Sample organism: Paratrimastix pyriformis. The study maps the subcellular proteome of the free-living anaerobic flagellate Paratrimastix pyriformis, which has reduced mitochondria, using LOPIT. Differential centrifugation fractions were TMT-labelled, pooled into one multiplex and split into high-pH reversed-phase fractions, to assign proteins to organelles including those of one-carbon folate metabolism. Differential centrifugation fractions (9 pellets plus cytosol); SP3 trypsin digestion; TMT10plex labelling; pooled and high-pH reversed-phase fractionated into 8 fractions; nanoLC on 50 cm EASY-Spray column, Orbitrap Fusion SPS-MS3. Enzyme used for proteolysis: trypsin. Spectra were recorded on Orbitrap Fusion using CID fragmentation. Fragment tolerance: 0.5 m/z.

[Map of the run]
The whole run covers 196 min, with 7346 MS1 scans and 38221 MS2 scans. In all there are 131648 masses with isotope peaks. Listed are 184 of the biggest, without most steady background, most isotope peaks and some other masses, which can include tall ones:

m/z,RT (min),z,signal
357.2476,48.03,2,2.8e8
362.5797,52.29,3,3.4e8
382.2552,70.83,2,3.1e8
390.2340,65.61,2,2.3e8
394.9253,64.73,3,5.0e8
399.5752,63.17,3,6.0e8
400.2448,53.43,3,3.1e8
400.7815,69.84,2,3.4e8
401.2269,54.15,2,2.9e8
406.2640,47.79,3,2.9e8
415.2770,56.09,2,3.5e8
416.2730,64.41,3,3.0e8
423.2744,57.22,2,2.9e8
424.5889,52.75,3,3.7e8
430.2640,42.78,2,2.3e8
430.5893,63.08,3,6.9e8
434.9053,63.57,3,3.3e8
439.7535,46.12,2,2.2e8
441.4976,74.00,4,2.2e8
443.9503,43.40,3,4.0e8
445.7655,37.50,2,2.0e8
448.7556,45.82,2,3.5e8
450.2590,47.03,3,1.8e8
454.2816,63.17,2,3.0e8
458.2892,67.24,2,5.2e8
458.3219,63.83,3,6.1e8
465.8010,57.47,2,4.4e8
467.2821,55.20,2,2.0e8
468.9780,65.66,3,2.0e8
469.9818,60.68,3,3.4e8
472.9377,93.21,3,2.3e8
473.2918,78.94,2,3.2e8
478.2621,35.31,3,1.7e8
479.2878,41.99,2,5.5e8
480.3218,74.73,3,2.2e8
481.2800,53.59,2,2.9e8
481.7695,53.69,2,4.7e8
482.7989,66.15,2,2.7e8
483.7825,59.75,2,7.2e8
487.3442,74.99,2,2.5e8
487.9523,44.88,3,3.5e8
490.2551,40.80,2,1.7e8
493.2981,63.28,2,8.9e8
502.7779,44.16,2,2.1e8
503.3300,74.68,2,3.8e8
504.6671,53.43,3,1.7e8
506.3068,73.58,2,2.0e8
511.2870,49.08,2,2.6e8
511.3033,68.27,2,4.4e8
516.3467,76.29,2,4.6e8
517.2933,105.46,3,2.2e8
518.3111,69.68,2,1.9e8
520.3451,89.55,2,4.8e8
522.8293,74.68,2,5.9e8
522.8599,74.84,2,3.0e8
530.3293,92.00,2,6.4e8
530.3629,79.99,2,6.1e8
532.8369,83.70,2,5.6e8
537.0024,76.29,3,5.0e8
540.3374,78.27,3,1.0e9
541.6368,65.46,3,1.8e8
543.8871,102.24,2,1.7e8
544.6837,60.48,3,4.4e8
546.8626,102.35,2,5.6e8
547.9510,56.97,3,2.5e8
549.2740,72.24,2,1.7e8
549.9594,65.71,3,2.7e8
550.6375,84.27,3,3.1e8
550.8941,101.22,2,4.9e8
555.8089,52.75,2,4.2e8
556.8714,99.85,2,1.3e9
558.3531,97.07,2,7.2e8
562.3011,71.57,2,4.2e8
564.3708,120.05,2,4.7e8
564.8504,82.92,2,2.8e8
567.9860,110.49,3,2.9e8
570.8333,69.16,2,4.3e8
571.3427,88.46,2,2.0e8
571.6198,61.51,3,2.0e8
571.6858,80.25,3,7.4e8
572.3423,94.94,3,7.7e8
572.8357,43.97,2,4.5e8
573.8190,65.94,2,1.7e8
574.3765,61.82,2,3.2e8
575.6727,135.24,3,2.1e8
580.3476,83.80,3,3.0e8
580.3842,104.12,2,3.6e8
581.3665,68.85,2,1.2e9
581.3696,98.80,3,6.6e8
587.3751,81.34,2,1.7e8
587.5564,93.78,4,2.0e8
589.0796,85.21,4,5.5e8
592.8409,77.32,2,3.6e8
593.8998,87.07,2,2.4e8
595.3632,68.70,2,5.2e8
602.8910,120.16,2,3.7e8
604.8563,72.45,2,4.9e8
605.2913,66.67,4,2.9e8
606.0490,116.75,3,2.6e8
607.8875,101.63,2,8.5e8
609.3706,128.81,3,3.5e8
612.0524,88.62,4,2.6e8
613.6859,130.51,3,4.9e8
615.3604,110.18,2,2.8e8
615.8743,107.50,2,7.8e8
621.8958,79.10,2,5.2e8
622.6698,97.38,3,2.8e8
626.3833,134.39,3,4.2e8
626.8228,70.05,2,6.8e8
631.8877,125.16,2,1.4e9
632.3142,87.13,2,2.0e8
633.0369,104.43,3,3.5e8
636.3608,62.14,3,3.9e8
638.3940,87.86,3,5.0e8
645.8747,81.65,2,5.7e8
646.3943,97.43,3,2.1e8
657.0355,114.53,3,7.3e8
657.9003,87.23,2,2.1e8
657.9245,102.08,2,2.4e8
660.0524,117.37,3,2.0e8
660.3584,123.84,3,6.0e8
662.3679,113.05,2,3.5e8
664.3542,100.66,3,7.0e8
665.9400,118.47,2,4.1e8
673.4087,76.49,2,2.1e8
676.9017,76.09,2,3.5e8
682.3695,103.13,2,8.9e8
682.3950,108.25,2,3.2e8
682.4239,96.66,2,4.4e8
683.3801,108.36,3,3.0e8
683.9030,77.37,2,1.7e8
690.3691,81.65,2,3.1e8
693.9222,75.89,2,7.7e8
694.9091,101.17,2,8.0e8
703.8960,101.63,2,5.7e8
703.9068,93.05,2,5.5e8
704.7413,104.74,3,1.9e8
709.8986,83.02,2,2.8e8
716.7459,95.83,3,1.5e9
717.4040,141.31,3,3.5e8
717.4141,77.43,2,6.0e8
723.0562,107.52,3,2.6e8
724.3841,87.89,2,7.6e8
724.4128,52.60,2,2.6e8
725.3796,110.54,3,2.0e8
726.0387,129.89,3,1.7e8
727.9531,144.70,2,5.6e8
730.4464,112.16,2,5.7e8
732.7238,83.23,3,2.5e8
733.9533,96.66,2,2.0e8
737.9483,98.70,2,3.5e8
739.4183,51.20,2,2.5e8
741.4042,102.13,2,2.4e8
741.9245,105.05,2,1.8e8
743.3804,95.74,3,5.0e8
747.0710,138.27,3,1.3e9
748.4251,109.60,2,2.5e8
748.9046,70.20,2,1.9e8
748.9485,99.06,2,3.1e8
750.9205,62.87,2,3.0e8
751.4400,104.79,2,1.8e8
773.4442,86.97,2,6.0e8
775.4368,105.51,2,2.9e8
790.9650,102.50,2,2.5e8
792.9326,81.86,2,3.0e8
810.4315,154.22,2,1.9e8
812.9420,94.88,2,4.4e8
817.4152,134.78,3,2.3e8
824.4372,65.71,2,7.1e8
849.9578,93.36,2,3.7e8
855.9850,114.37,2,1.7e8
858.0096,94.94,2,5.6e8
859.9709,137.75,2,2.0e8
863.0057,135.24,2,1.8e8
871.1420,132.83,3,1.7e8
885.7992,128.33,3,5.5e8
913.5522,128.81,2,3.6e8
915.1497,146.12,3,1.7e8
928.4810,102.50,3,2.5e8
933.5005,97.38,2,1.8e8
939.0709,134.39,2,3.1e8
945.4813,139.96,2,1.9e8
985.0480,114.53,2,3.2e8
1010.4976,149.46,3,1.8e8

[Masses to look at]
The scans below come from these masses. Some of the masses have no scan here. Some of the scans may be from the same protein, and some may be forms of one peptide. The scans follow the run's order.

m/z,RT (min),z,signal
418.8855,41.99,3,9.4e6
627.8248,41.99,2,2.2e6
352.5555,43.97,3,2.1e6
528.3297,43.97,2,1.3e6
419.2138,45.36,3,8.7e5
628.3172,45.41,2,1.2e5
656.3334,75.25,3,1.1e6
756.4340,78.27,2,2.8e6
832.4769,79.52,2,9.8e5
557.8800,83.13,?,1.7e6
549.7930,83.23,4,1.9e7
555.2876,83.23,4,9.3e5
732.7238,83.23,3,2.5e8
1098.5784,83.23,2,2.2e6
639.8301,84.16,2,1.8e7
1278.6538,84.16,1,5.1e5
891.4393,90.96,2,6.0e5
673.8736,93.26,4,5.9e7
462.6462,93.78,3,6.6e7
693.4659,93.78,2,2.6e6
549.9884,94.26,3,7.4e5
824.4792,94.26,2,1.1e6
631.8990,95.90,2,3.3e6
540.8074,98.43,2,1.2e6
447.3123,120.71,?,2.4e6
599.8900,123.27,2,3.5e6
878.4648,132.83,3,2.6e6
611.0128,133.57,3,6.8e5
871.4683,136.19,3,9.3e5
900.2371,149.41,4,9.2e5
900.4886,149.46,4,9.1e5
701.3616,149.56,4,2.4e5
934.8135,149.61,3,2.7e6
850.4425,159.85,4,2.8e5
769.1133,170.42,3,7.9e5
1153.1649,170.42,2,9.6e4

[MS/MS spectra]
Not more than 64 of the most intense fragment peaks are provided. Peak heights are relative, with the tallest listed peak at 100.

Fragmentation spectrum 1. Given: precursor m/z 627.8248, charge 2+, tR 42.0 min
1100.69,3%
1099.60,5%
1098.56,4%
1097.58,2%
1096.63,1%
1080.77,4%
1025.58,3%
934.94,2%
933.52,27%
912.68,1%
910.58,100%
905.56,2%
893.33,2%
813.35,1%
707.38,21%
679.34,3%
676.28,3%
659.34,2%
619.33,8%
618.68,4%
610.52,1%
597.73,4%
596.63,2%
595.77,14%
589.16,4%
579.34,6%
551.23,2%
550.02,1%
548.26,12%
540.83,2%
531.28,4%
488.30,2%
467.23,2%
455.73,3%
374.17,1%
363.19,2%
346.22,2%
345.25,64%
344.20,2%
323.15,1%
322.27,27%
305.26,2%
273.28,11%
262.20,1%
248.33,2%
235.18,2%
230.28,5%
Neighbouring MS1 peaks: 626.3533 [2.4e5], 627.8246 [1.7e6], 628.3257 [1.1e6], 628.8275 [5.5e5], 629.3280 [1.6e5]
Proposed peptide: (+229.16)-DPHQPEFR
Reliability: very strong
Peaks accounted for: y7 (910.58), b1 (345.25), b6 (933.52), y2 (322.27), b4 (707.38), y4 (548.26), b3 (579.34), b7 (1080.77), y4-NH3 (531.28), y7^2+ (455.73), y5 (676.28), a4 (679.34)

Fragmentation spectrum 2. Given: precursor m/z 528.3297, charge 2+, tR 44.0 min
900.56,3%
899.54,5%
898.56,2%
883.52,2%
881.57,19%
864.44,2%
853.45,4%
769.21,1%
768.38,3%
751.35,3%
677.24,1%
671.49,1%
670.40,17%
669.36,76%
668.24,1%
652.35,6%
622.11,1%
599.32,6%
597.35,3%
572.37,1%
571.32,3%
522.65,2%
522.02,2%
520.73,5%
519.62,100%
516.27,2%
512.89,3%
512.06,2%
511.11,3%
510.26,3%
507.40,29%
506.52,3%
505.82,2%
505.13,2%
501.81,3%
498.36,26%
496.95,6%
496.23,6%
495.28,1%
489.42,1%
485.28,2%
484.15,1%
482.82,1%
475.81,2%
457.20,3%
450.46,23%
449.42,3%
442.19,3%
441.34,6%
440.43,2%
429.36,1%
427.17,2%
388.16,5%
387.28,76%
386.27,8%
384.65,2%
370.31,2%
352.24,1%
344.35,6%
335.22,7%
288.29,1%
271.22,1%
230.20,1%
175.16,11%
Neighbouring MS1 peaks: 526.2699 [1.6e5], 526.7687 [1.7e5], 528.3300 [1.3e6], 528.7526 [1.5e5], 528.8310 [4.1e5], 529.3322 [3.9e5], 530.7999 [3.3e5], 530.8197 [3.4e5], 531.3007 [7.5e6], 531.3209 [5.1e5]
Proposed peptide: (+229.16)-RAPDVLR
Reliability: very strong
Peaks accounted for: prec-H2O^2+ (519.62), y3 (387.28), b4 (669.36), b6 (881.57), y6 (670.40), y1 (175.16), b1 (386.27), y5 (599.32), y3 isotope (388.16), b2 (457.20), b5 (768.38), b5-NH3 (751.35), b6-NH3 (864.44), b2-NH3 (440.43), y6 isotope (671.49), b5 isotope (769.21)

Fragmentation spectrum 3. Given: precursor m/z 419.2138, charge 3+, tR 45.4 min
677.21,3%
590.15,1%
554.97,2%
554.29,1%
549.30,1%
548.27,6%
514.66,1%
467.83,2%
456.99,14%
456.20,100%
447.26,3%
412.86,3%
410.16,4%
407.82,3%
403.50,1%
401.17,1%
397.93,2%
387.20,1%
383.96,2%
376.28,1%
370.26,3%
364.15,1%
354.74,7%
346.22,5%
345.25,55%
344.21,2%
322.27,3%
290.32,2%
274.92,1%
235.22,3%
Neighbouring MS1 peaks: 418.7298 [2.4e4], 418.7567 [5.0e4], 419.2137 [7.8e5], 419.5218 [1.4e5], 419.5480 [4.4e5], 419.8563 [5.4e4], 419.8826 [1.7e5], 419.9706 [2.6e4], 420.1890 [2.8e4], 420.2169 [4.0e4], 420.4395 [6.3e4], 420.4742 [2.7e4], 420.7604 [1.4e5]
Relative to scan 1, this peptide measures about 0.98 Da heavier. The peaks in common include that scan's b1, y2, y4 and y7^2+.
Proposed peptide: (+229.16)-DPHQ(+0.98)PEFR
Reliability: very strong
Peaks accounted for: y7^2+ (456.20), b1 (345.25), b4^2+ (354.74), y4 (548.27), y7-H2O^2+ (447.26), y5 (677.21), y6^2+ (407.82), y2 (322.27), y4 isotope (549.30)

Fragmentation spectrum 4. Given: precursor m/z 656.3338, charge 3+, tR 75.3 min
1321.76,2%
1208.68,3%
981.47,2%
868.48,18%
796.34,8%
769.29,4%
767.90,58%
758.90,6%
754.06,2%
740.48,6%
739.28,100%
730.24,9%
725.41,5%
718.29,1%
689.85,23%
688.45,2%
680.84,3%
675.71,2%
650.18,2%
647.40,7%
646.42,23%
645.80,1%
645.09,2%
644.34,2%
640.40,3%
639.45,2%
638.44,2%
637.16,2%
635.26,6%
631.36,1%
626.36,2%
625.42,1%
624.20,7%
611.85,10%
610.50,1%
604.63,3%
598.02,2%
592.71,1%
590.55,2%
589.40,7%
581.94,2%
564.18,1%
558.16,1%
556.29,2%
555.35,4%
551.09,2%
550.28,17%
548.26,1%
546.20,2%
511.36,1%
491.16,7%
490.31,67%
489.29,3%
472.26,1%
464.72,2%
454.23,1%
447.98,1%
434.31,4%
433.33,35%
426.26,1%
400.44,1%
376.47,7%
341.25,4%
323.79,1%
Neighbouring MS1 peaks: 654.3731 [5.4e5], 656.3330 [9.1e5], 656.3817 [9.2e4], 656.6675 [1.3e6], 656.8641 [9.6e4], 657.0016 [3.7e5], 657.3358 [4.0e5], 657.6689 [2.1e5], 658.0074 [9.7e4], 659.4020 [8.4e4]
Proposed peptide: HIGADC(+57.02)DVPAGDIGVGGK(+229.16)
Reliability: strong
Peaks accounted for: b15^2+ (739.28), y3 (490.31), b16^2+ (767.90), y2 (433.33), b14^2+ (689.85), y5 (646.42), b8 (868.48), y10^2+ (550.28), b15-H2O^2+ (730.24), b17^2+ (796.34), y5 isotope (647.40), y4 (589.40), y3 isotope (491.16), b16-H2O^2+ (758.90), b7 (769.29), y2 isotope (434.31), b14-H2O^2+ (680.84), b12^2+ (604.63), b12 (1208.68), y4 isotope (590.55)

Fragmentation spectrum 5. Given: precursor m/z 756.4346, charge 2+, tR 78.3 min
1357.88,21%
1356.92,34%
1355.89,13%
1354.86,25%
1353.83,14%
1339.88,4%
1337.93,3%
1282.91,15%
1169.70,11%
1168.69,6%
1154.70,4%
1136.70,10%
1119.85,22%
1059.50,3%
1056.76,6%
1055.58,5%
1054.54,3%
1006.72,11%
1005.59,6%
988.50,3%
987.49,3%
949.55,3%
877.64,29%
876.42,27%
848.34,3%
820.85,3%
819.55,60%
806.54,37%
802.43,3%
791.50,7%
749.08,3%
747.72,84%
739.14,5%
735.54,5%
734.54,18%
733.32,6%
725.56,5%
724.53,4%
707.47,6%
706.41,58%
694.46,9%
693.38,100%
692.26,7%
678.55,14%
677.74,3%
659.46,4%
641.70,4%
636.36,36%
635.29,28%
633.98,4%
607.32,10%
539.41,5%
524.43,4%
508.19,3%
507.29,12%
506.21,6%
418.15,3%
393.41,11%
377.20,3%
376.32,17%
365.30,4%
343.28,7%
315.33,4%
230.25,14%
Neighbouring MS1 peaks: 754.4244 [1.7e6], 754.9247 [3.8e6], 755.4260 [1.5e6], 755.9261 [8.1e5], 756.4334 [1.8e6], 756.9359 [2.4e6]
Proposed peptide: (+229.16)-YNQAIGPYK(+229.16)
Reliability: very strong
Peaks accounted for: y4 (693.38), prec-H2O^2+ (747.72), b5 (819.55), b4 (706.41), y5 (806.54), y3 (636.36), y6 (877.64), b3 (635.29), b6 (876.42), y8 (1119.85), y1 (376.32), b2 (507.29), b1 (393.41), a3 (607.32), b8 (1136.70), y4 isotope (694.46), a5 (791.50), y7 (1005.59), b4 isotope (707.47), y2 (539.41), a1 (365.30), b2 isotope (508.19), y1 isotope (377.20), b5-NH3 (802.43)

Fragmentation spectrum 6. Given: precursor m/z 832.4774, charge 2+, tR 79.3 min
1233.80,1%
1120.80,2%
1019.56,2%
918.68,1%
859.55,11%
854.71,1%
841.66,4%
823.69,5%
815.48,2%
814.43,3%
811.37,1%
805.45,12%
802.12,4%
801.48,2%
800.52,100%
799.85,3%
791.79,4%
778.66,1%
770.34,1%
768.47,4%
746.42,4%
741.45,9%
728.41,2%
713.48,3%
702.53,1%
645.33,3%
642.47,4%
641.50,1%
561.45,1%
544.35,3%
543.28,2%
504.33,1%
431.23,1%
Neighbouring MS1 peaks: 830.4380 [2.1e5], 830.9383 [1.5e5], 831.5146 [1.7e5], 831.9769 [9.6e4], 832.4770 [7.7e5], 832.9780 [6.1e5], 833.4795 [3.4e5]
Proposed peptide: (+229.16)-NSLTTLPM(+15.99)GGAK(+229.16)
Reliability: very strong
Peaks accounted for: y6 (805.45), b6 (859.55), prec-H2O^2+ (823.69), b5 (746.42), b4 (645.33), y9 (1120.80), b5-H2O (728.41), b2 (431.23), y3 (504.33)

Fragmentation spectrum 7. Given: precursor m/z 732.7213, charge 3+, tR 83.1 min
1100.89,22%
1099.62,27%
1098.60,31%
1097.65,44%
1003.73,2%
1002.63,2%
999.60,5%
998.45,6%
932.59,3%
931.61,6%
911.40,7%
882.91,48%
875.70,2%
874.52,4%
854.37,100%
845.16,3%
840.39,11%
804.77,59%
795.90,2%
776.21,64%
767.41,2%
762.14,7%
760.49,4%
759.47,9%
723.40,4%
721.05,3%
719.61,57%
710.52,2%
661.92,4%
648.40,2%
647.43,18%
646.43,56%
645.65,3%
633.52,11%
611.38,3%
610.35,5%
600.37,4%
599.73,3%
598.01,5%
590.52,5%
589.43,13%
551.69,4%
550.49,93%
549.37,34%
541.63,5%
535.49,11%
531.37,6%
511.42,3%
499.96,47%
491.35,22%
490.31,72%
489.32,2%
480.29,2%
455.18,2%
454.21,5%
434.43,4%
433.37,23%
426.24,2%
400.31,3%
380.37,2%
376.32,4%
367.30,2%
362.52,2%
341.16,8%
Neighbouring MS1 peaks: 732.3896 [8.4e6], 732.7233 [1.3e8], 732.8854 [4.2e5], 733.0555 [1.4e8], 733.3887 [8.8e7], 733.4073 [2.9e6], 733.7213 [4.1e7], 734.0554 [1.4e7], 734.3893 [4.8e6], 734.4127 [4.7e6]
Relative to scan 4, the neutral mass is about 229.16 Da heavier. Shared peaks include that scan's y2, y3, y4, y5 and y10^2+. Shifted by that mass, divided by the ion's charge: scan 4's b7 to 998.45, b8 to 1097.65, b12^2+ to 719.61, b14^2+ to 804.77, b16^2+ to 882.91.
Proposed peptide: (+229.16)-HIGADC(+57.02)DVPAGDIGVGGK(+229.16)
Reliability: very strong
Peaks accounted for: b15^2+ (854.37), y10^2+ (550.49), y3 (490.31), b13^2+ (776.21), b14^2+ (804.77), b12^2+ (719.61), y5 (646.43), b16^2+ (882.91), b7^2+ (499.96), b8 (1097.65), b8^2+ (549.37), b8 isotope (1098.60), y2 (433.37), y3 isotope (491.35), y5 isotope (647.43), y4 (589.43), b10^2+ (633.52), y6 (759.47), y8 (931.61), b7 (998.45), b9^2+ (598.01), y4 isotope (590.52), b7 isotope (999.60), y6 isotope (760.49), b5 (723.40), y1 (376.32), b11^2+ (661.92), y7 (874.52), y2 isotope (434.43), y8 isotope (932.59), y7 isotope (875.70), b2 (480.29), y9 (1002.63)

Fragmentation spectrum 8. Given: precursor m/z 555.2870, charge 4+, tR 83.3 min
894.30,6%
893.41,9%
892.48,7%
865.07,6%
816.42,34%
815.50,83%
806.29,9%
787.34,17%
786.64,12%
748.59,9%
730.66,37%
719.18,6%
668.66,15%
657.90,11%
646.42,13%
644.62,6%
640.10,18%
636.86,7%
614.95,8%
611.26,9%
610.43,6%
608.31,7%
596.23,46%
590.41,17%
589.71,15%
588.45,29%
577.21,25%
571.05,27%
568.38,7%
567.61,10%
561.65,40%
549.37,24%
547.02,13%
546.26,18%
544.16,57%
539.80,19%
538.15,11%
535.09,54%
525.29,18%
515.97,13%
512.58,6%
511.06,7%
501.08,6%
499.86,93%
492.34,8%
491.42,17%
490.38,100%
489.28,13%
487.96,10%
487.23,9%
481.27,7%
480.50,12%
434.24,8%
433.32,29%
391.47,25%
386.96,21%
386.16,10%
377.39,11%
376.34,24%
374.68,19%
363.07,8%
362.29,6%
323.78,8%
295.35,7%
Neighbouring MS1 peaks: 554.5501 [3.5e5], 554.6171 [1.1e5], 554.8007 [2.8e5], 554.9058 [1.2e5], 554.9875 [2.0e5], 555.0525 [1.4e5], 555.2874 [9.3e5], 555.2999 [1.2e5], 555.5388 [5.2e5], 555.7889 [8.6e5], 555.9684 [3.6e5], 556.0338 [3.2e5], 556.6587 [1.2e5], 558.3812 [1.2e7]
Compared with scan 7, this peptide measures about 21.98 Da heavier. Recurring here: that scan's b2, b7^2+, b8^2+, y1, y2, y3 and y5. Moved by the same mass, divided by the ion's charge: that scan's b12^2+ to 730.66, b14^2+ to 815.50, b15^2+ to 865.07, b16^2+ to 893.41, y10^2+ to 561.65.
Proposed peptide: (+229.16)-HIGADC(+57.02)DVPAGDIGVGGK(+229.16) + a sodium ion in place of a proton (+21.982 Da) (site open)
Reliability: strong
Peaks accounted for: y3 (490.38), b7^2+ (499.86), b14^2+ (815.50), y10^2+ (561.65), b12^2+ (730.66), y2 (433.32), b8^2+ (549.37), y1 (376.34), b4-H2O (590.41), y3 isotope (491.42), y12^2+ (668.66), y5 (646.42), b2 (480.50), y11^2+ (611.26), y14^2+ or b14-H2O^2+ (806.29), y13^2+ (748.59), b16^2+ (893.41), y2 isotope (434.24), y5^2+ (323.78), b4 (608.31), y4^2+ (295.35), b5^2+ (362.29), b15^2+ (865.07)

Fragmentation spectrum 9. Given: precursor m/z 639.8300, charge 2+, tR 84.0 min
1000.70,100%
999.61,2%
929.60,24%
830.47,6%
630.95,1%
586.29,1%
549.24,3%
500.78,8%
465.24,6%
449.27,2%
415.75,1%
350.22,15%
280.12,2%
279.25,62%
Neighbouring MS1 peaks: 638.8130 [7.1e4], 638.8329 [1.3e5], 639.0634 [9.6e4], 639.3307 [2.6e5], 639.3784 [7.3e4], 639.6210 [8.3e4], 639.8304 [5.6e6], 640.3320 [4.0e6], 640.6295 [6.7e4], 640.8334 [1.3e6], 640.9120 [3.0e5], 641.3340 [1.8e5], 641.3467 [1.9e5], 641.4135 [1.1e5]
Proposed peptide: (+229.16)-ASNNDVVAPY
Reliability: strong
Peaks accounted for: b8 (1000.70), y2 (279.25), b7 (929.60), y3 (350.22), b6 (830.47), y4 (449.27)

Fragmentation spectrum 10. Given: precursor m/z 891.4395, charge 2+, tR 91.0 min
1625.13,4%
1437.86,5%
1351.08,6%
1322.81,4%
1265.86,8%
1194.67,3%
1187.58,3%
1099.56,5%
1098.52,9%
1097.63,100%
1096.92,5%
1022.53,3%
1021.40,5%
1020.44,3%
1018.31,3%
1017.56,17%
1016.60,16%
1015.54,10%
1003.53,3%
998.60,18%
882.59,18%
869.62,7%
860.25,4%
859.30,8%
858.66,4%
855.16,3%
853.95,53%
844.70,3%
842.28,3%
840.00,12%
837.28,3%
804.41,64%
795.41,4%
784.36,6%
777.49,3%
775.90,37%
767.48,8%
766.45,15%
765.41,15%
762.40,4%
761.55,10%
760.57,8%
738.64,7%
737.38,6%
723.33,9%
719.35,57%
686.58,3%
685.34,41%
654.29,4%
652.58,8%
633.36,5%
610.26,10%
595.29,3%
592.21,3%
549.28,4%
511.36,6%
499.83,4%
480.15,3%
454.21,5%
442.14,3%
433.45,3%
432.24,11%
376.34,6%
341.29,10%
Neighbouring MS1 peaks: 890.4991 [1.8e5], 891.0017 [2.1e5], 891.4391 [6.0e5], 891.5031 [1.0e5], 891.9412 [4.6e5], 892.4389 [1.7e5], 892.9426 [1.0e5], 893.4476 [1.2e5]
Compared with scan 7, the neutral mass is about 414.28 Da lighter. Shared peaks include that scan's b5, b7, b8, b12^2+, b13^2+, b14^2+ and b15^2+.
Proposed peptide: (+229.16)-HIGADC(+57.02)DVPAGDIGVG
Reliability: very strong
Peaks accounted for: b8 (1097.63), b14^2+ (804.41), b12^2+ (719.35), b15^2+ (853.95), y8 (685.34), b13^2+ (775.90), b7 (998.60), prec-H2O^2+ (882.59), b8 isotope (1098.52), b5 (723.33), b10 (1265.86), y9 (784.36), b12 (1437.86), b11 (1322.81), b9 (1194.67)

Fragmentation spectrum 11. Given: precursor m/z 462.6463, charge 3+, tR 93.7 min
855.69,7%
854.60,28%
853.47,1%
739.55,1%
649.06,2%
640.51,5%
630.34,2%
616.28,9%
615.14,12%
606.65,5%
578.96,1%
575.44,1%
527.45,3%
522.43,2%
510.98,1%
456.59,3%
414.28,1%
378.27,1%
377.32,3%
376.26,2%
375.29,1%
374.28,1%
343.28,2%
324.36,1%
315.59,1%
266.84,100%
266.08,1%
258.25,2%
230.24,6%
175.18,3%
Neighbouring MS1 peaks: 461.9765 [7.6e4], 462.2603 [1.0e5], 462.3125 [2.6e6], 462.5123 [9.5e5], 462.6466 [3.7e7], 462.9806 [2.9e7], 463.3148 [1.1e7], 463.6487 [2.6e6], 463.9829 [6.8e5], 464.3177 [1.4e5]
Proposed peptide: (+229.16)-ILAIVDK(+229.16)R
Reliability: very strong
Peaks accounted for: y2^2+ (266.84), b6 (854.60), b6 isotope (855.69), b7^2+ (606.65), b4 (640.51), b3 (527.45), y1 (175.18), y7^2+ (522.43), b1 (343.28), b5 (739.55)

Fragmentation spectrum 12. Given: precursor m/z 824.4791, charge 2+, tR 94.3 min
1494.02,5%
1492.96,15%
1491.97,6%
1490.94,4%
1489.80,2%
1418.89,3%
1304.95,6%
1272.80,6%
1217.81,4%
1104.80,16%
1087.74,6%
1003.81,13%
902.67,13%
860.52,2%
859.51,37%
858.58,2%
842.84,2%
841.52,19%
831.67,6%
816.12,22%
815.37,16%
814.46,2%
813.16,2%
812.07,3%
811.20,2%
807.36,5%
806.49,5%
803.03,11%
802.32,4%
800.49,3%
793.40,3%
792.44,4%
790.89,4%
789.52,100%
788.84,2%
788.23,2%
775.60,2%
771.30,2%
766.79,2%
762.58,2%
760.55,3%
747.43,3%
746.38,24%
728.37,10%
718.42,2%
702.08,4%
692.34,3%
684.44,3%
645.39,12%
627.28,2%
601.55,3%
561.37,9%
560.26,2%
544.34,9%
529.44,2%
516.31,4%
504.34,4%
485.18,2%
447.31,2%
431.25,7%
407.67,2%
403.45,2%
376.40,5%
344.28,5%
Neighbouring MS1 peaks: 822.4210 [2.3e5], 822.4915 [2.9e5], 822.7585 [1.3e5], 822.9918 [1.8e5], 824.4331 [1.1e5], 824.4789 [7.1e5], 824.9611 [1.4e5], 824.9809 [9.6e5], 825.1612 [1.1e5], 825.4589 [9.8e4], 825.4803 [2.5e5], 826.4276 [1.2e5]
Against scan 6, this peptide measures about 16.00 Da lighter. Recurring here: that scan's b2, b4, b5, b6 and y3. Moved by the same mass: scan 6's y6 to 789.52, y9 to 1104.80.
Proposed peptide: (+229.16)-NSLTTLPMGGAK(+229.16)
Reliability: very strong
Peaks accounted for: y6 (789.52), b6 (859.51), b5 (746.38), b6-H2O (841.52), prec-H2O^2+ (815.37), y9 (1104.80), y8 (1003.81), y7 (902.67), b4 (645.39), b5-H2O (728.37), y4 (561.37), b3 (544.34), b2 (431.25), y11 (1304.95), a6 (831.67), b11 (1272.80), y1 (376.40), b1 (344.28), y10 (1217.81), a3 (516.31), y3 (504.34), b5 isotope (747.43), y5 (692.34), y2 (447.31), b6 isotope (860.52), a2 (403.45)

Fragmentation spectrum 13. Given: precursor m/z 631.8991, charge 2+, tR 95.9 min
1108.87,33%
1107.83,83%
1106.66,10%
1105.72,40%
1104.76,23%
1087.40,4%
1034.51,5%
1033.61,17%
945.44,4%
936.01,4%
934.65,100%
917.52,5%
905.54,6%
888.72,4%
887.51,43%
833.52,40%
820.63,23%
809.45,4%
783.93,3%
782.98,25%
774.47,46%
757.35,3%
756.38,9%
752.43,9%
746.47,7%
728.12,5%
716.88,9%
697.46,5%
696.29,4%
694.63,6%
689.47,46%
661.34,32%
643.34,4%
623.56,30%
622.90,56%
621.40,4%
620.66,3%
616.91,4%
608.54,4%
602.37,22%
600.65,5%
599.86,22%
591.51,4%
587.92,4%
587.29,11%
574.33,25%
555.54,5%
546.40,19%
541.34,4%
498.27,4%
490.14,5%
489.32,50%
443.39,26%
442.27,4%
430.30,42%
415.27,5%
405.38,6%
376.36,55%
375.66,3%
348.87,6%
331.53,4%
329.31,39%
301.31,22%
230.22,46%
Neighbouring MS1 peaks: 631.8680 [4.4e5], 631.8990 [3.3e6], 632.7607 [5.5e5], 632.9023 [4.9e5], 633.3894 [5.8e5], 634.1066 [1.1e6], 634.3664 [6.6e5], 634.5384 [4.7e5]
Proposed peptide: (+229.16)-VNMSIIK(+229.16)
Reliability: very strong
Peaks accounted for: y6 (934.65), prec-H2O^2+ (622.90), y1 (376.36), y2 (489.32), y4 (689.47), b5 (774.47), b6 (887.51), b1 (329.31), b4 (661.34), b2 (443.39), b3 (574.33), y5 (820.63), y3 (602.37), a1 (301.31), a3 (546.40), b5-H2O (756.38), a5 (746.47), y6-NH3 (917.52), a2 (415.27), y2 isotope (490.14), b4-H2O (643.34)

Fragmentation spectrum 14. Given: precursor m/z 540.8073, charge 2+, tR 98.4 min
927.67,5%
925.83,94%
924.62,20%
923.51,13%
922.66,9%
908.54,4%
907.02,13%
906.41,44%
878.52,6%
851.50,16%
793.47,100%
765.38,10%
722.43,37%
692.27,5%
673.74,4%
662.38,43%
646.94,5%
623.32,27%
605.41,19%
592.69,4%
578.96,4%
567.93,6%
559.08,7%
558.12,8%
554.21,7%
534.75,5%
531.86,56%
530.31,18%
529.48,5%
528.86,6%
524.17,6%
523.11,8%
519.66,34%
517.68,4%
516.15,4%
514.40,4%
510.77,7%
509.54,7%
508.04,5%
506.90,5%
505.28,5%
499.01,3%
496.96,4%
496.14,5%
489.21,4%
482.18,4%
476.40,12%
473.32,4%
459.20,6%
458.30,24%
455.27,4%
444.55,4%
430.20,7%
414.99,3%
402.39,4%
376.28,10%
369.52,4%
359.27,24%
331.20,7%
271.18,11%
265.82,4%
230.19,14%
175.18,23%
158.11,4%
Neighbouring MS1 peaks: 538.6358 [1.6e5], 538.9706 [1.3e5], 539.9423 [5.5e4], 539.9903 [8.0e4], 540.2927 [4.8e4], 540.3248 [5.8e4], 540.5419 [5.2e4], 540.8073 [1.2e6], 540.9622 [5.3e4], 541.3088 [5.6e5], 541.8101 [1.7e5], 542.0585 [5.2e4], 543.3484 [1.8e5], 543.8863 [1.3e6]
Proposed peptide: (+229.16)-EVFGMLR
Reliability: very strong
Peaks accounted for: b5 (793.47), prec-H2O^2+ (531.86), b6 (906.41), b4 (662.38), y6 (722.43), y5 (623.32), b2 (458.30), b1 (359.27), y1 (175.18), b3 (605.41), y4 (476.40), y2-NH3 (271.18), a1 (331.20), a6 (878.52), y1-NH3 (158.11)

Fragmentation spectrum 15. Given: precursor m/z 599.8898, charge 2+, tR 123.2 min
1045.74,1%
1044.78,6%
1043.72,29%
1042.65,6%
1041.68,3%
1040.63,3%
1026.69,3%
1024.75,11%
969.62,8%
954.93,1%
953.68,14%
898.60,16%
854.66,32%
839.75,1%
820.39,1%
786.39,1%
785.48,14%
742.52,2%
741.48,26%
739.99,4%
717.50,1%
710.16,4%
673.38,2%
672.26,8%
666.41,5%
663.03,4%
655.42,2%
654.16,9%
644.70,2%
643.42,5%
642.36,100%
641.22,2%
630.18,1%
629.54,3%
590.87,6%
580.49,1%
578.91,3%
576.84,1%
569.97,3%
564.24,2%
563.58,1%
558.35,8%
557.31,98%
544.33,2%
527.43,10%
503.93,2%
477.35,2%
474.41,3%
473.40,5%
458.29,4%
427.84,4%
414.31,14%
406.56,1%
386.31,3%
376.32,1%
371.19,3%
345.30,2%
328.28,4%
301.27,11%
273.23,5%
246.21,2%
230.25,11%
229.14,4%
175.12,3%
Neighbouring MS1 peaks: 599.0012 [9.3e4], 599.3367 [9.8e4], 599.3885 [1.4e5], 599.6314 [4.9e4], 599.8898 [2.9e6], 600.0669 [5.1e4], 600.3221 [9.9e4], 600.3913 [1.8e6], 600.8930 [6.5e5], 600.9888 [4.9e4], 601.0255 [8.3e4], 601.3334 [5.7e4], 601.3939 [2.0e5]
Proposed peptide: (+229.16)-ALLDVIVAR
Reliability: very strong
Peaks accounted for: b4 (642.36), y5 (557.31), b6 (854.66), b5 (741.48), y8 (898.60), y7 (785.48), b2 (414.31), b7 (953.68), b8 (1024.75), b1 (301.27), b3 (527.43), y6 (672.26), y5 isotope (558.35), prec-H2O^2+ (590.87), b4 isotope (643.42), a1 (273.23), y2-NH3 (229.14), y4 (458.29), y1 (175.12), a2 (386.31), y2 (246.21), y3 (345.30), y6 isotope (673.38), b5 isotope (742.52), y7 isotope (786.39)

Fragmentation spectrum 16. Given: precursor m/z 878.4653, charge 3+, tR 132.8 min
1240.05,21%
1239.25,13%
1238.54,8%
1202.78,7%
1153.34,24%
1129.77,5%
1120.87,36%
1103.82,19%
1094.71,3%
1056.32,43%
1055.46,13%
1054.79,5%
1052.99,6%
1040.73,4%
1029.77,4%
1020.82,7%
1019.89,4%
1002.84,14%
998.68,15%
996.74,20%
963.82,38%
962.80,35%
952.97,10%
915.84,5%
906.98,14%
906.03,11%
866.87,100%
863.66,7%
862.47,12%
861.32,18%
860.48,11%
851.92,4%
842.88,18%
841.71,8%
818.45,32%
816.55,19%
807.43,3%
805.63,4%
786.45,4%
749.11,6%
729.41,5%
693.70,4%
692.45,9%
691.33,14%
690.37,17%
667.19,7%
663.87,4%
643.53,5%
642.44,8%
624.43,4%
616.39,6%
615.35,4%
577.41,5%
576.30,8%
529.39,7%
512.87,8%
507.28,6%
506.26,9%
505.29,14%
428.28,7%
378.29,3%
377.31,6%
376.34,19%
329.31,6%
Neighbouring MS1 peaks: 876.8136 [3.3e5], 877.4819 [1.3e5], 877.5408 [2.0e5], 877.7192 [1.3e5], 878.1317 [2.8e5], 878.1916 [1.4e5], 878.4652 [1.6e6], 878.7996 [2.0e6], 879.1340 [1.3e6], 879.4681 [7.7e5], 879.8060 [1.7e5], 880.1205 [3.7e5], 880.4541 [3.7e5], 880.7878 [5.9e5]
Proposed peptide: (+229.16)-VVTISGPDGYIYDAAGLNAEK(+229.16) with a sodium ion in place of a proton (+21.982 Da); the site is not settled
Reliability: strong
Peaks accounted for: y14-H2O^2+ (866.87), b19-H2O^2+ (1056.32), b17-H2O^2+ (963.82), b20-H2O^2+ (1120.87), y13^2+ (818.45), y20^2+ (1153.34), y17^2+ (996.74), y19^2+ (1103.82), y1 (376.34), b13^2+ (816.55), b14-H2O^2+ (842.88), y4 (690.37), b8 (998.68), y2 (505.29), b16-H2O^2+ (906.98), b9 (1055.46), y6 (860.48), y16^2+ (952.97), b4 (642.44), y3 (576.30), b3 (529.39), b2 (428.28), y18^2+ (1052.99), b1 (329.31), y1 isotope (377.31), b5 (729.41), b20^2+ (1129.77), b4-H2O (624.43), b14^2+ (851.92), b13-H2O^2+ (807.43)

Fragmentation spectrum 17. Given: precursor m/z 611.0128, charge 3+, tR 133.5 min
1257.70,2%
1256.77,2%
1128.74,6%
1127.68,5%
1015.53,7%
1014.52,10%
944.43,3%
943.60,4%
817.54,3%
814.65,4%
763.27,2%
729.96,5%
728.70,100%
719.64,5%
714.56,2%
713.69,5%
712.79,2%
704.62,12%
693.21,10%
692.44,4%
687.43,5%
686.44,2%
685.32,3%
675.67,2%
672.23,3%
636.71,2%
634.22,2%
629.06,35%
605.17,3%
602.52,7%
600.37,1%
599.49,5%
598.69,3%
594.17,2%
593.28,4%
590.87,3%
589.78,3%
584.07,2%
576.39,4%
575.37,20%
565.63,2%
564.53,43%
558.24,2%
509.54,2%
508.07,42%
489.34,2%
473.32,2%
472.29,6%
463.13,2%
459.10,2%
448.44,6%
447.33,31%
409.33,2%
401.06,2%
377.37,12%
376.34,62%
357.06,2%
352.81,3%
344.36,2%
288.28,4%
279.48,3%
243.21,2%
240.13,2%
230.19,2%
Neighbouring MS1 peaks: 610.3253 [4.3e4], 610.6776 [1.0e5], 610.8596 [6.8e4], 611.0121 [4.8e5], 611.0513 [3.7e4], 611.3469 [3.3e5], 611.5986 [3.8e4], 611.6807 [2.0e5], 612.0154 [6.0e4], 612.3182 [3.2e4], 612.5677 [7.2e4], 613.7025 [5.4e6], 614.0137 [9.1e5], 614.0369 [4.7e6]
Proposed peptide: (+229.16)-LNDLEEALQ(+0.98)QAK(+229.16)
Reliability: very strong
Peaks accounted for: b11^2+ (728.70), y1 (376.34), b8^2+ (564.53), b7^2+ (508.07), b9^2+ (629.06), y2 (447.33), y3 (575.37), y4 (704.62), y1 isotope (377.37), b7 (1014.52), b10^2+ (693.21), b7 isotope (1015.53), b6^2+ (472.29), y2 isotope (448.44), y4-NH3 (687.43), b8 (1127.68), y3 isotope (576.39), b6 (943.60), b5 (814.65), y3^2+ (288.28), y4^2+ (352.81), b6 isotope (944.43), prec-H2O^3+ (605.17), y5 (817.54), b4 (685.32), y5^2+ (409.33), y7^2+ (509.54), b9 (1256.77), b9 isotope (1257.70)

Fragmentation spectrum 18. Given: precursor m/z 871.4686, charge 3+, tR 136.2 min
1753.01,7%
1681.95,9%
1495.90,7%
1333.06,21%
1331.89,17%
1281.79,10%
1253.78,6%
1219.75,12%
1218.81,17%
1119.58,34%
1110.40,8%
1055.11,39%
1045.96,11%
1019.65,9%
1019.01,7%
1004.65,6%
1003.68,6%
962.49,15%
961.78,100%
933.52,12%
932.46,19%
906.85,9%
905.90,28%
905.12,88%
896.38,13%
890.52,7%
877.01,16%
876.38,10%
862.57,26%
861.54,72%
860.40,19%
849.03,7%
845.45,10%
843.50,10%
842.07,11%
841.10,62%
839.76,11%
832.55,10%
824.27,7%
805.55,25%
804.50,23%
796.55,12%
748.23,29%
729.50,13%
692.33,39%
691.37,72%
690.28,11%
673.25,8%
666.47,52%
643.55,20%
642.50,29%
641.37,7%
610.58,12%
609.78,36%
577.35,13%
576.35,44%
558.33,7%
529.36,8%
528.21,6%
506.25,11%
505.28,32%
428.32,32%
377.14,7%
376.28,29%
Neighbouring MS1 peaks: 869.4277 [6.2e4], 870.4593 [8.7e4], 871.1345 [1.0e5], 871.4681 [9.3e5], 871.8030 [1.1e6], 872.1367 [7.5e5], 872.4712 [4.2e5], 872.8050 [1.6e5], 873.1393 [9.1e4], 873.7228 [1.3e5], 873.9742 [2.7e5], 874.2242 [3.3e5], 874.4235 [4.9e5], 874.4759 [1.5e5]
Compared with scan 16, this peptide measures about 20.99 Da lighter. Shared peaks include that scan's b2, b3, b4, b5, y1, y2 and y3. Moved by the same mass, divided by the ion's charge: scan 16's b14^2+ to 841.10.
Proposed peptide: (+229.16)-VVTISGPDGYIYDAAGLN(+0.98)AEK(+229.16)
Reliability: very strong
Peaks accounted for: b17^2+ (961.78), b16^2+ (905.12), y4 (691.37), y6 (861.54), b14^2+ (841.10), b11^2+ (666.47), y3 (576.35), y4 isotope (692.33), b10^2+ (609.78), b2 (428.32), y2 (505.28), y1 (376.28), b4 (642.50), b12^2+ (748.23), y6 isotope (862.57), b13^2+ (805.55), y5 (804.50), y7 (932.46), b11 (1331.89), y3 isotope (577.35), b5 (729.50), y7 isotope (933.52), b13-H2O^2+ (796.55), y2 isotope (506.25), y6-H2O (843.50), y10 (1281.79), b15^2+ (876.38), b3 (529.36), y1 isotope (377.14), b18^2+ (1019.01), y10^2+ (641.37), y3-H2O (558.33), y8 (1003.68), b9^2+ (528.21)

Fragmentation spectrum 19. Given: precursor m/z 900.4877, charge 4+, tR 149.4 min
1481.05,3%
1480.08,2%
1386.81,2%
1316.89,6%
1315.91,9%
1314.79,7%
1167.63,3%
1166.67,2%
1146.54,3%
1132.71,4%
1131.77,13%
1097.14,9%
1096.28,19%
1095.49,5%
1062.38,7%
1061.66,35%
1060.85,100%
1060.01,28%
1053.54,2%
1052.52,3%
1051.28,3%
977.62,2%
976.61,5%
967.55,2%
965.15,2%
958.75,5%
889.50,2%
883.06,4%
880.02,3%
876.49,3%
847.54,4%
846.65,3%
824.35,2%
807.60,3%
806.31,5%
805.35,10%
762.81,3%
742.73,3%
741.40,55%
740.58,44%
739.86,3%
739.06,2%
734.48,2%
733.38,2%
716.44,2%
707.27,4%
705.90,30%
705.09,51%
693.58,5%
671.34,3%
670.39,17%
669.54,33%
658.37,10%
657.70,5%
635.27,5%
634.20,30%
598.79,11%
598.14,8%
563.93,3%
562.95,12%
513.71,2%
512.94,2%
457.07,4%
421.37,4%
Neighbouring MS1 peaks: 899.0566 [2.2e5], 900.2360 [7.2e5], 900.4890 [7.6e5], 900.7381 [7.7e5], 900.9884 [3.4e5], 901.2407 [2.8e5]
Proposed peptide: (+229.16)-SLTPAAAALVAAAAAPAPGPAATAAPASPAALDVC(+57.02)TGR via the M+1 peak
Reliability: weak
Peaks accounted for: b14^2+ (705.09), b15^2+ (740.58), b13^2+ (669.54), b12^2+ (634.20), y23^2+ (1060.01), b10^2+ (562.95), y13 (1314.79), y24^2+ (1095.49), y14^2+ (693.58), y6 (707.27), y11 (1146.54)

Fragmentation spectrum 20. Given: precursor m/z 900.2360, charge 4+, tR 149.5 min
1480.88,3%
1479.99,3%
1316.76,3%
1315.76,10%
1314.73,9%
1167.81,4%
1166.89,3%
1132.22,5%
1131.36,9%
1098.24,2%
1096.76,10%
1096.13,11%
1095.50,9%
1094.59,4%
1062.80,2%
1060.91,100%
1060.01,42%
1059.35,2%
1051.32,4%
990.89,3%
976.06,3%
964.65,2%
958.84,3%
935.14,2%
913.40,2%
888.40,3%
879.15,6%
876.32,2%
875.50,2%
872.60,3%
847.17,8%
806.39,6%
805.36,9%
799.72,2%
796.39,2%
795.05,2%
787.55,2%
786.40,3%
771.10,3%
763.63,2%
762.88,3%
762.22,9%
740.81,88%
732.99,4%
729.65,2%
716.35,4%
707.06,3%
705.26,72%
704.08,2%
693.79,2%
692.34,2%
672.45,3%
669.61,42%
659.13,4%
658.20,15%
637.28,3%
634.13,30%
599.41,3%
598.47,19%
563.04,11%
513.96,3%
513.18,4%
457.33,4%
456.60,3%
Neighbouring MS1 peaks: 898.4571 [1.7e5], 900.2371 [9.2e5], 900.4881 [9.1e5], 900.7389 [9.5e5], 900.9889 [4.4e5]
Proposed peptide: (+229.16)-SLTPAAAALVAAAAAPAPGPAATAAPASPAALDVC(+57.02)TGR
Reliability: weak
Peaks accounted for: b15^2+ (740.81), b14^2+ (705.26), b13^2+ (669.61), y23^2+ (1060.01), b12^2+ (634.13), b11^2+ (598.47), y13^2+ (658.20), b10^2+ (563.04), a10 (1096.76), y13 isotope (1315.76), y13 (1314.73), y25^2+ (1131.36), y24^2+ (1095.50), b15 (1479.99), y21^2+ (976.06), b15 isotope (1480.88), y26^2+ (1166.89)

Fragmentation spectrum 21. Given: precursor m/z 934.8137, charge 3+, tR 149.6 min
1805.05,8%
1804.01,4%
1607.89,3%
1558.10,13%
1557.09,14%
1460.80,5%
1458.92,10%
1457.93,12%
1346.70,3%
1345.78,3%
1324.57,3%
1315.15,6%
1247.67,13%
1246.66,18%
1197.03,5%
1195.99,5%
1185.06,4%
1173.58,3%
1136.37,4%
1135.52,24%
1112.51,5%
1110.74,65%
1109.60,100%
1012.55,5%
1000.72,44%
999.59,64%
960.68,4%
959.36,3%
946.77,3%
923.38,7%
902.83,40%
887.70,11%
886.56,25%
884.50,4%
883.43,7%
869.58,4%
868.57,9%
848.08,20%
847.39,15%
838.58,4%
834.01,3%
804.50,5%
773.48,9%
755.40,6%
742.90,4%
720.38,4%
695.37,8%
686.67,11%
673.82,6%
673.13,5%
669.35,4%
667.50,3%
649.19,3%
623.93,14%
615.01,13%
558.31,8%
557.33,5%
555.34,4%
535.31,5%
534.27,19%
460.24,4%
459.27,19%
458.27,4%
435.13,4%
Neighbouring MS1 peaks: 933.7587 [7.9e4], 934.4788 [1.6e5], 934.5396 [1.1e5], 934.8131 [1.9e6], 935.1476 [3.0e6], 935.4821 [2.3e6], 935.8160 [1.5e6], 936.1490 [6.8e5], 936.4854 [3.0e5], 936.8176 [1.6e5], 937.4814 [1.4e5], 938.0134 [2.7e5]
Proposed peptide: (+229.16)-EVVESLIPVFDVHPEYADVMER
Reliability: very strong
Peaks accounted for: y9 (1109.60), y9 isotope (1110.74), b7 (999.59), b7 isotope (1000.72), y15^2+ (902.83), b6 (886.56), b18^2+ (1135.52), y4 (534.27), y10 (1246.66), b13^2+ (847.39), b12 (1557.09), y10^2+ (623.93), b12 isotope (1558.10), y10 isotope (1247.67), b11 (1457.93), b6 isotope (887.70), b4 (686.67), b11 isotope (1458.92), b6-H2O (868.57), b5 (773.48), y7 (883.43), y8 (1012.55), y12 (1460.80), b3 (557.33), y13^2+ (804.50), y4 isotope (535.31), y15 (1804.01), y6 (720.38), b15^2+ (960.68), y9^2+ (555.34), y7 isotope (884.50), b2 (458.27), b6-H2O isotope (869.58), b13-H2O^2+ (838.58), y11 (1345.78), y13 (1607.89), y11 isotope (1346.70)

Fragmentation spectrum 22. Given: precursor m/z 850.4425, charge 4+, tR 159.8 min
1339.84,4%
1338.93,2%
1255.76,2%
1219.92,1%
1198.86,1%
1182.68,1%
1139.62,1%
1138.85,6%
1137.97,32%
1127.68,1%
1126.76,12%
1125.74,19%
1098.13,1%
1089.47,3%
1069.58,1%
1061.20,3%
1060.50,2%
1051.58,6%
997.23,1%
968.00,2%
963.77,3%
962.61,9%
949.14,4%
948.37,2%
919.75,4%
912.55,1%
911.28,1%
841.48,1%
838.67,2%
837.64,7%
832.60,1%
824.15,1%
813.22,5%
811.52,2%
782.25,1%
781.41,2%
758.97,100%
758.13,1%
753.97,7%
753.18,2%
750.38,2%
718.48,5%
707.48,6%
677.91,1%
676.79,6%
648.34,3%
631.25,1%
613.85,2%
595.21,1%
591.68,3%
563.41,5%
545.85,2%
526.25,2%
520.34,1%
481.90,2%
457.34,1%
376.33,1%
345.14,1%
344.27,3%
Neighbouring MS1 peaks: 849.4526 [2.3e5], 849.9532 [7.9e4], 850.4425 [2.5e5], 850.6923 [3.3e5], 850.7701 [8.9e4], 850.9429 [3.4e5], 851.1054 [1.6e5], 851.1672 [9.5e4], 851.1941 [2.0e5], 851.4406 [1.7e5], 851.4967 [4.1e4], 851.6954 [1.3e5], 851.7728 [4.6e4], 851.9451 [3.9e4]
Proposed peptide: (+229.16)-VLFEMLYPGPQGPGPALAPWSGDRDELTR
Reliability: strong
Peaks accounted for: y22^3+ (758.97), y22^2+ (1137.97), b7 (1125.74), b7 isotope (1126.76), b6 (962.61), y20-H2O^2+ (1051.58), y20^3+ (707.48), y23^3+ (813.22), b4 (718.48), y17^2+ (919.75), b6 isotope (963.77), y21^2+ (1089.47)

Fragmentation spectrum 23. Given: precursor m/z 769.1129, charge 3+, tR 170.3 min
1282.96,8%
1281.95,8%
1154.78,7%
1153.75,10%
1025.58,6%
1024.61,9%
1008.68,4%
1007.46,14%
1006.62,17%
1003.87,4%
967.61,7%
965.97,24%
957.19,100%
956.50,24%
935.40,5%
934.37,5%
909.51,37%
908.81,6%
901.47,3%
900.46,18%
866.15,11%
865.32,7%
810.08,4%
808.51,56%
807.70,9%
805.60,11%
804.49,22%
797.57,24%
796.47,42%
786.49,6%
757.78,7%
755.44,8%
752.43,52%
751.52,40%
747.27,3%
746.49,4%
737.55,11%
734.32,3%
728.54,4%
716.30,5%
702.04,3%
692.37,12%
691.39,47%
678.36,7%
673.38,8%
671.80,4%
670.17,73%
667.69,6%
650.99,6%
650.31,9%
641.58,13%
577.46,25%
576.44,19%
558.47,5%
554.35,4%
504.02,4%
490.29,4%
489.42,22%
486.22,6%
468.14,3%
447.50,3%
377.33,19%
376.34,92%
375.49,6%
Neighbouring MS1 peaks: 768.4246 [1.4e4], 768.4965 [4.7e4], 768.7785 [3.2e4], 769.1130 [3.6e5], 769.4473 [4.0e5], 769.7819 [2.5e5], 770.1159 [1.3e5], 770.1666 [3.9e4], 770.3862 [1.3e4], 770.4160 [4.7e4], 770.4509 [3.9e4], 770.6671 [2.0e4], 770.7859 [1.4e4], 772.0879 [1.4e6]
Proposed peptide: (+229.16)-PINLEPIFQGYIDSLK(+229.16)
Reliability: very strong
Peaks accounted for: y1 (376.34), b10^2+ (670.17), y4 (691.39), b5 (796.47), b11^2+ (751.52), b8^2+ (577.46), b15^2+ (965.97), b15-H2O^2+ (956.50), b5 isotope (797.57), y2 (489.42), y5 (804.49), y1 isotope (377.33), y3 (576.44), b14-H2O^2+ or b14-NH3^2+ (900.46), b7 (1006.62), b7 isotope (1007.46), b9^2+ or y9-H2O^2+ (641.58), y4 isotope (692.37), y5 isotope (805.60), b8 (1153.75), y9^2+ (650.31), y7 (1024.61), y11^2+ (755.44), y4-H2O (673.38), b8 isotope (1154.78), y6 (967.61), y5-H2O (786.49), y7 isotope (1025.58), y3-H2O (558.47), y2 isotope (490.29), y11-H2O^2+ (746.49), b3 (554.35)

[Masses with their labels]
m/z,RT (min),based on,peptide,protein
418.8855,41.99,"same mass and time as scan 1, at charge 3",(+229.16)-DPHQPEFR,Glutamate dehydrogenase (A0ABQ8UHX7)
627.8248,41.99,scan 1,(+229.16)-DPHQPEFR,Glutamate dehydrogenase (A0ABQ8UHX7)
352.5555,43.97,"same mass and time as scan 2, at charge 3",(+229.16)-RAPDVLR,UBR-type domain-containing protein (A0ABQ8UDN7)
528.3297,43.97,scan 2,(+229.16)-RAPDVLR,UBR-type domain-containing protein (A0ABQ8UDN7)
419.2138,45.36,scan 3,(+229.16)-DPHQ(+0.98)PEFR,Glutamate dehydrogenase (A0ABQ8UHX7)
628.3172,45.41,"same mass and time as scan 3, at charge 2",(+229.16)-DPHQ(+0.98)PEFR,Glutamate dehydrogenase (A0ABQ8UHX7)
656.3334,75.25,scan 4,HIGADC(+57.02)DVPAGDIGVGGK(+229.16),a variant or close relative of Glutamate dehydrogenase (A0ABQ8UHX7)
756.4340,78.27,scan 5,(+229.16)-YNQAIGPYK(+229.16),Glutamate dehydrogenase (A0ABQ8UHX7)
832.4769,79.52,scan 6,(+229.16)-NSLTTLPM(+15.99)GGAK(+229.16),Glutamate dehydrogenase (A0ABQ8UHX7)
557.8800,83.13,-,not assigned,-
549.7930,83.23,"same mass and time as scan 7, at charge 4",(+229.16)-HIGADC(+57.02)DVPAGDIGVGGK(+229.16),a variant or close relative of Glutamate dehydrogenase (A0ABQ8UHX7)
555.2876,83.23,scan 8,"(+229.16)-HIGADC(+57.02)DVPAGDIGVGGK(+229.16), carrying a sodium ion in place of a proton (+21.982 Da) at an undetermined site",a variant or close relative of Glutamate dehydrogenase (A0ABQ8UHX7)
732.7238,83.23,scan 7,(+229.16)-HIGADC(+57.02)DVPAGDIGVGGK(+229.16),a variant or close relative of Glutamate dehydrogenase (A0ABQ8UHX7)
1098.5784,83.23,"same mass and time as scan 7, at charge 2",(+229.16)-HIGADC(+57.02)DVPAGDIGVGGK(+229.16),a variant or close relative of Glutamate dehydrogenase (A0ABQ8UHX7)
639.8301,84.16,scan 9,(+229.16)-ASNNDVVAPY,a variant or close relative of Glutamate dehydrogenase (A0ABQ8UHX7)
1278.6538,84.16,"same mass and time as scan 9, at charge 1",(+229.16)-ASNNDVVAPY,a variant or close relative of Glutamate dehydrogenase (A0ABQ8UHX7)
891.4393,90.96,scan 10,(+229.16)-HIGADC(+57.02)DVPAGDIGVG,a variant or close relative of Glutamate dehydrogenase (A0ABQ8UHX7)
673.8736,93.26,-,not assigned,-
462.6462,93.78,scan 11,(+229.16)-ILAIVDK(+229.16)R,a variant or close relative of Glutamate dehydrogenase (A0ABQ8UHX7)
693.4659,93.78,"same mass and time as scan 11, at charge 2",(+229.16)-ILAIVDK(+229.16)R,a variant or close relative of Glutamate dehydrogenase (A0ABQ8UHX7)
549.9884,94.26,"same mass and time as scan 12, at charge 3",(+229.16)-NSLTTLPMGGAK(+229.16),Glutamate dehydrogenase (A0ABQ8UHX7)
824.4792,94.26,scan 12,(+229.16)-NSLTTLPMGGAK(+229.16),Glutamate dehydrogenase (A0ABQ8UHX7)
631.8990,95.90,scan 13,(+229.16)-VNMSIIK(+229.16),Glutamate dehydrogenase (A0ABQ8UHX7)
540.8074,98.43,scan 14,(+229.16)-EVFGMLR,UBR-type domain-containing protein (A0ABQ8UDN7)
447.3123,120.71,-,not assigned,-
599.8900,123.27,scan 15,(+229.16)-ALLDVIVAR,UBR-type domain-containing protein (A0ABQ8UDN7)
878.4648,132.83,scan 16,(+229.16)-VVTISGPDGYIYDAAGLNAEK(+229.16) with a sodium ion in place of a proton (+21.982 Da); the site is not settled,a variant or close relative of Glutamate dehydrogenase (A0ABQ8UHX7)
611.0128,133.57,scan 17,(+229.16)-LNDLEEALQ(+0.98)QAK(+229.16),"KRT2 of Homo sapiens (or a close relative), a contaminant"
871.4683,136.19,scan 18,(+229.16)-VVTISGPDGYIYDAAGLN(+0.98)AEK(+229.16),a variant or close relative of Glutamate dehydrogenase (A0ABQ8UHX7)
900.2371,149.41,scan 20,(+229.16)-SLTPAAAALVAAAAAPAPGPAATAAPASPAALDVC(+57.02)TGR (uncertain),"UBR-type domain-containing protein (A0ABQ8UDN7), if the peptide is right"
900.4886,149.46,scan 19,(+229.16)-SLTPAAAALVAAAAAPAPGPAATAAPASPAALDVC(+57.02)TGR via the M+1 peak (uncertain),"UBR-type domain-containing protein (A0ABQ8UDN7), if the peptide is right"
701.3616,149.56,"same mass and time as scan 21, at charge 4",(+229.16)-EVVESLIPVFDVHPEYADVMER,Glutamate dehydrogenase (A0ABQ8UHX7)
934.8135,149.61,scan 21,(+229.16)-EVVESLIPVFDVHPEYADVMER,Glutamate dehydrogenase (A0ABQ8UHX7)
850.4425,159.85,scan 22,(+229.16)-VLFEMLYPGPQGPGPALAPWSGDRDELTR,UBR-type domain-containing protein (A0ABQ8UDN7)
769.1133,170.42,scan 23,(+229.16)-PINLEPIFQGYIDSLK(+229.16),"KRT2 of Homo sapiens (or a close relative), a contaminant"
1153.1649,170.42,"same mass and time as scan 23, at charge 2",(+229.16)-PINLEPIFQGYIDSLK(+229.16),"KRT2 of Homo sapiens (or a close relative), a contaminant"

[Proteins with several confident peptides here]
- Scans 1, 3, 4, 5, 6, 7, 8, 9, 10, 11, 12, 13, 16, 18 and 21: 10 peptides of Glutamate dehydrogenase (PAPYR_6291, A0ABQ8UHX7) or of its close relatives.
- Scans 2, 14, 15 and 22: 4 peptides of UBR-type domain-containing protein (PAPYR_8638, A0ABQ8UDN7). These scans cover residues 325-331, 936-964, 1521-1529 and 1753-1759 of its 2080 residues. Scans 19 and 20 may belong here too.
- Scans 17 and 23: 2 peptides of Keratin, type II cytoskeletal 2 epidermal (KRT2, P35908, Homo sapiens), a common contaminant. These scans cover residues 222-237 and 442-453 of its 639 residues.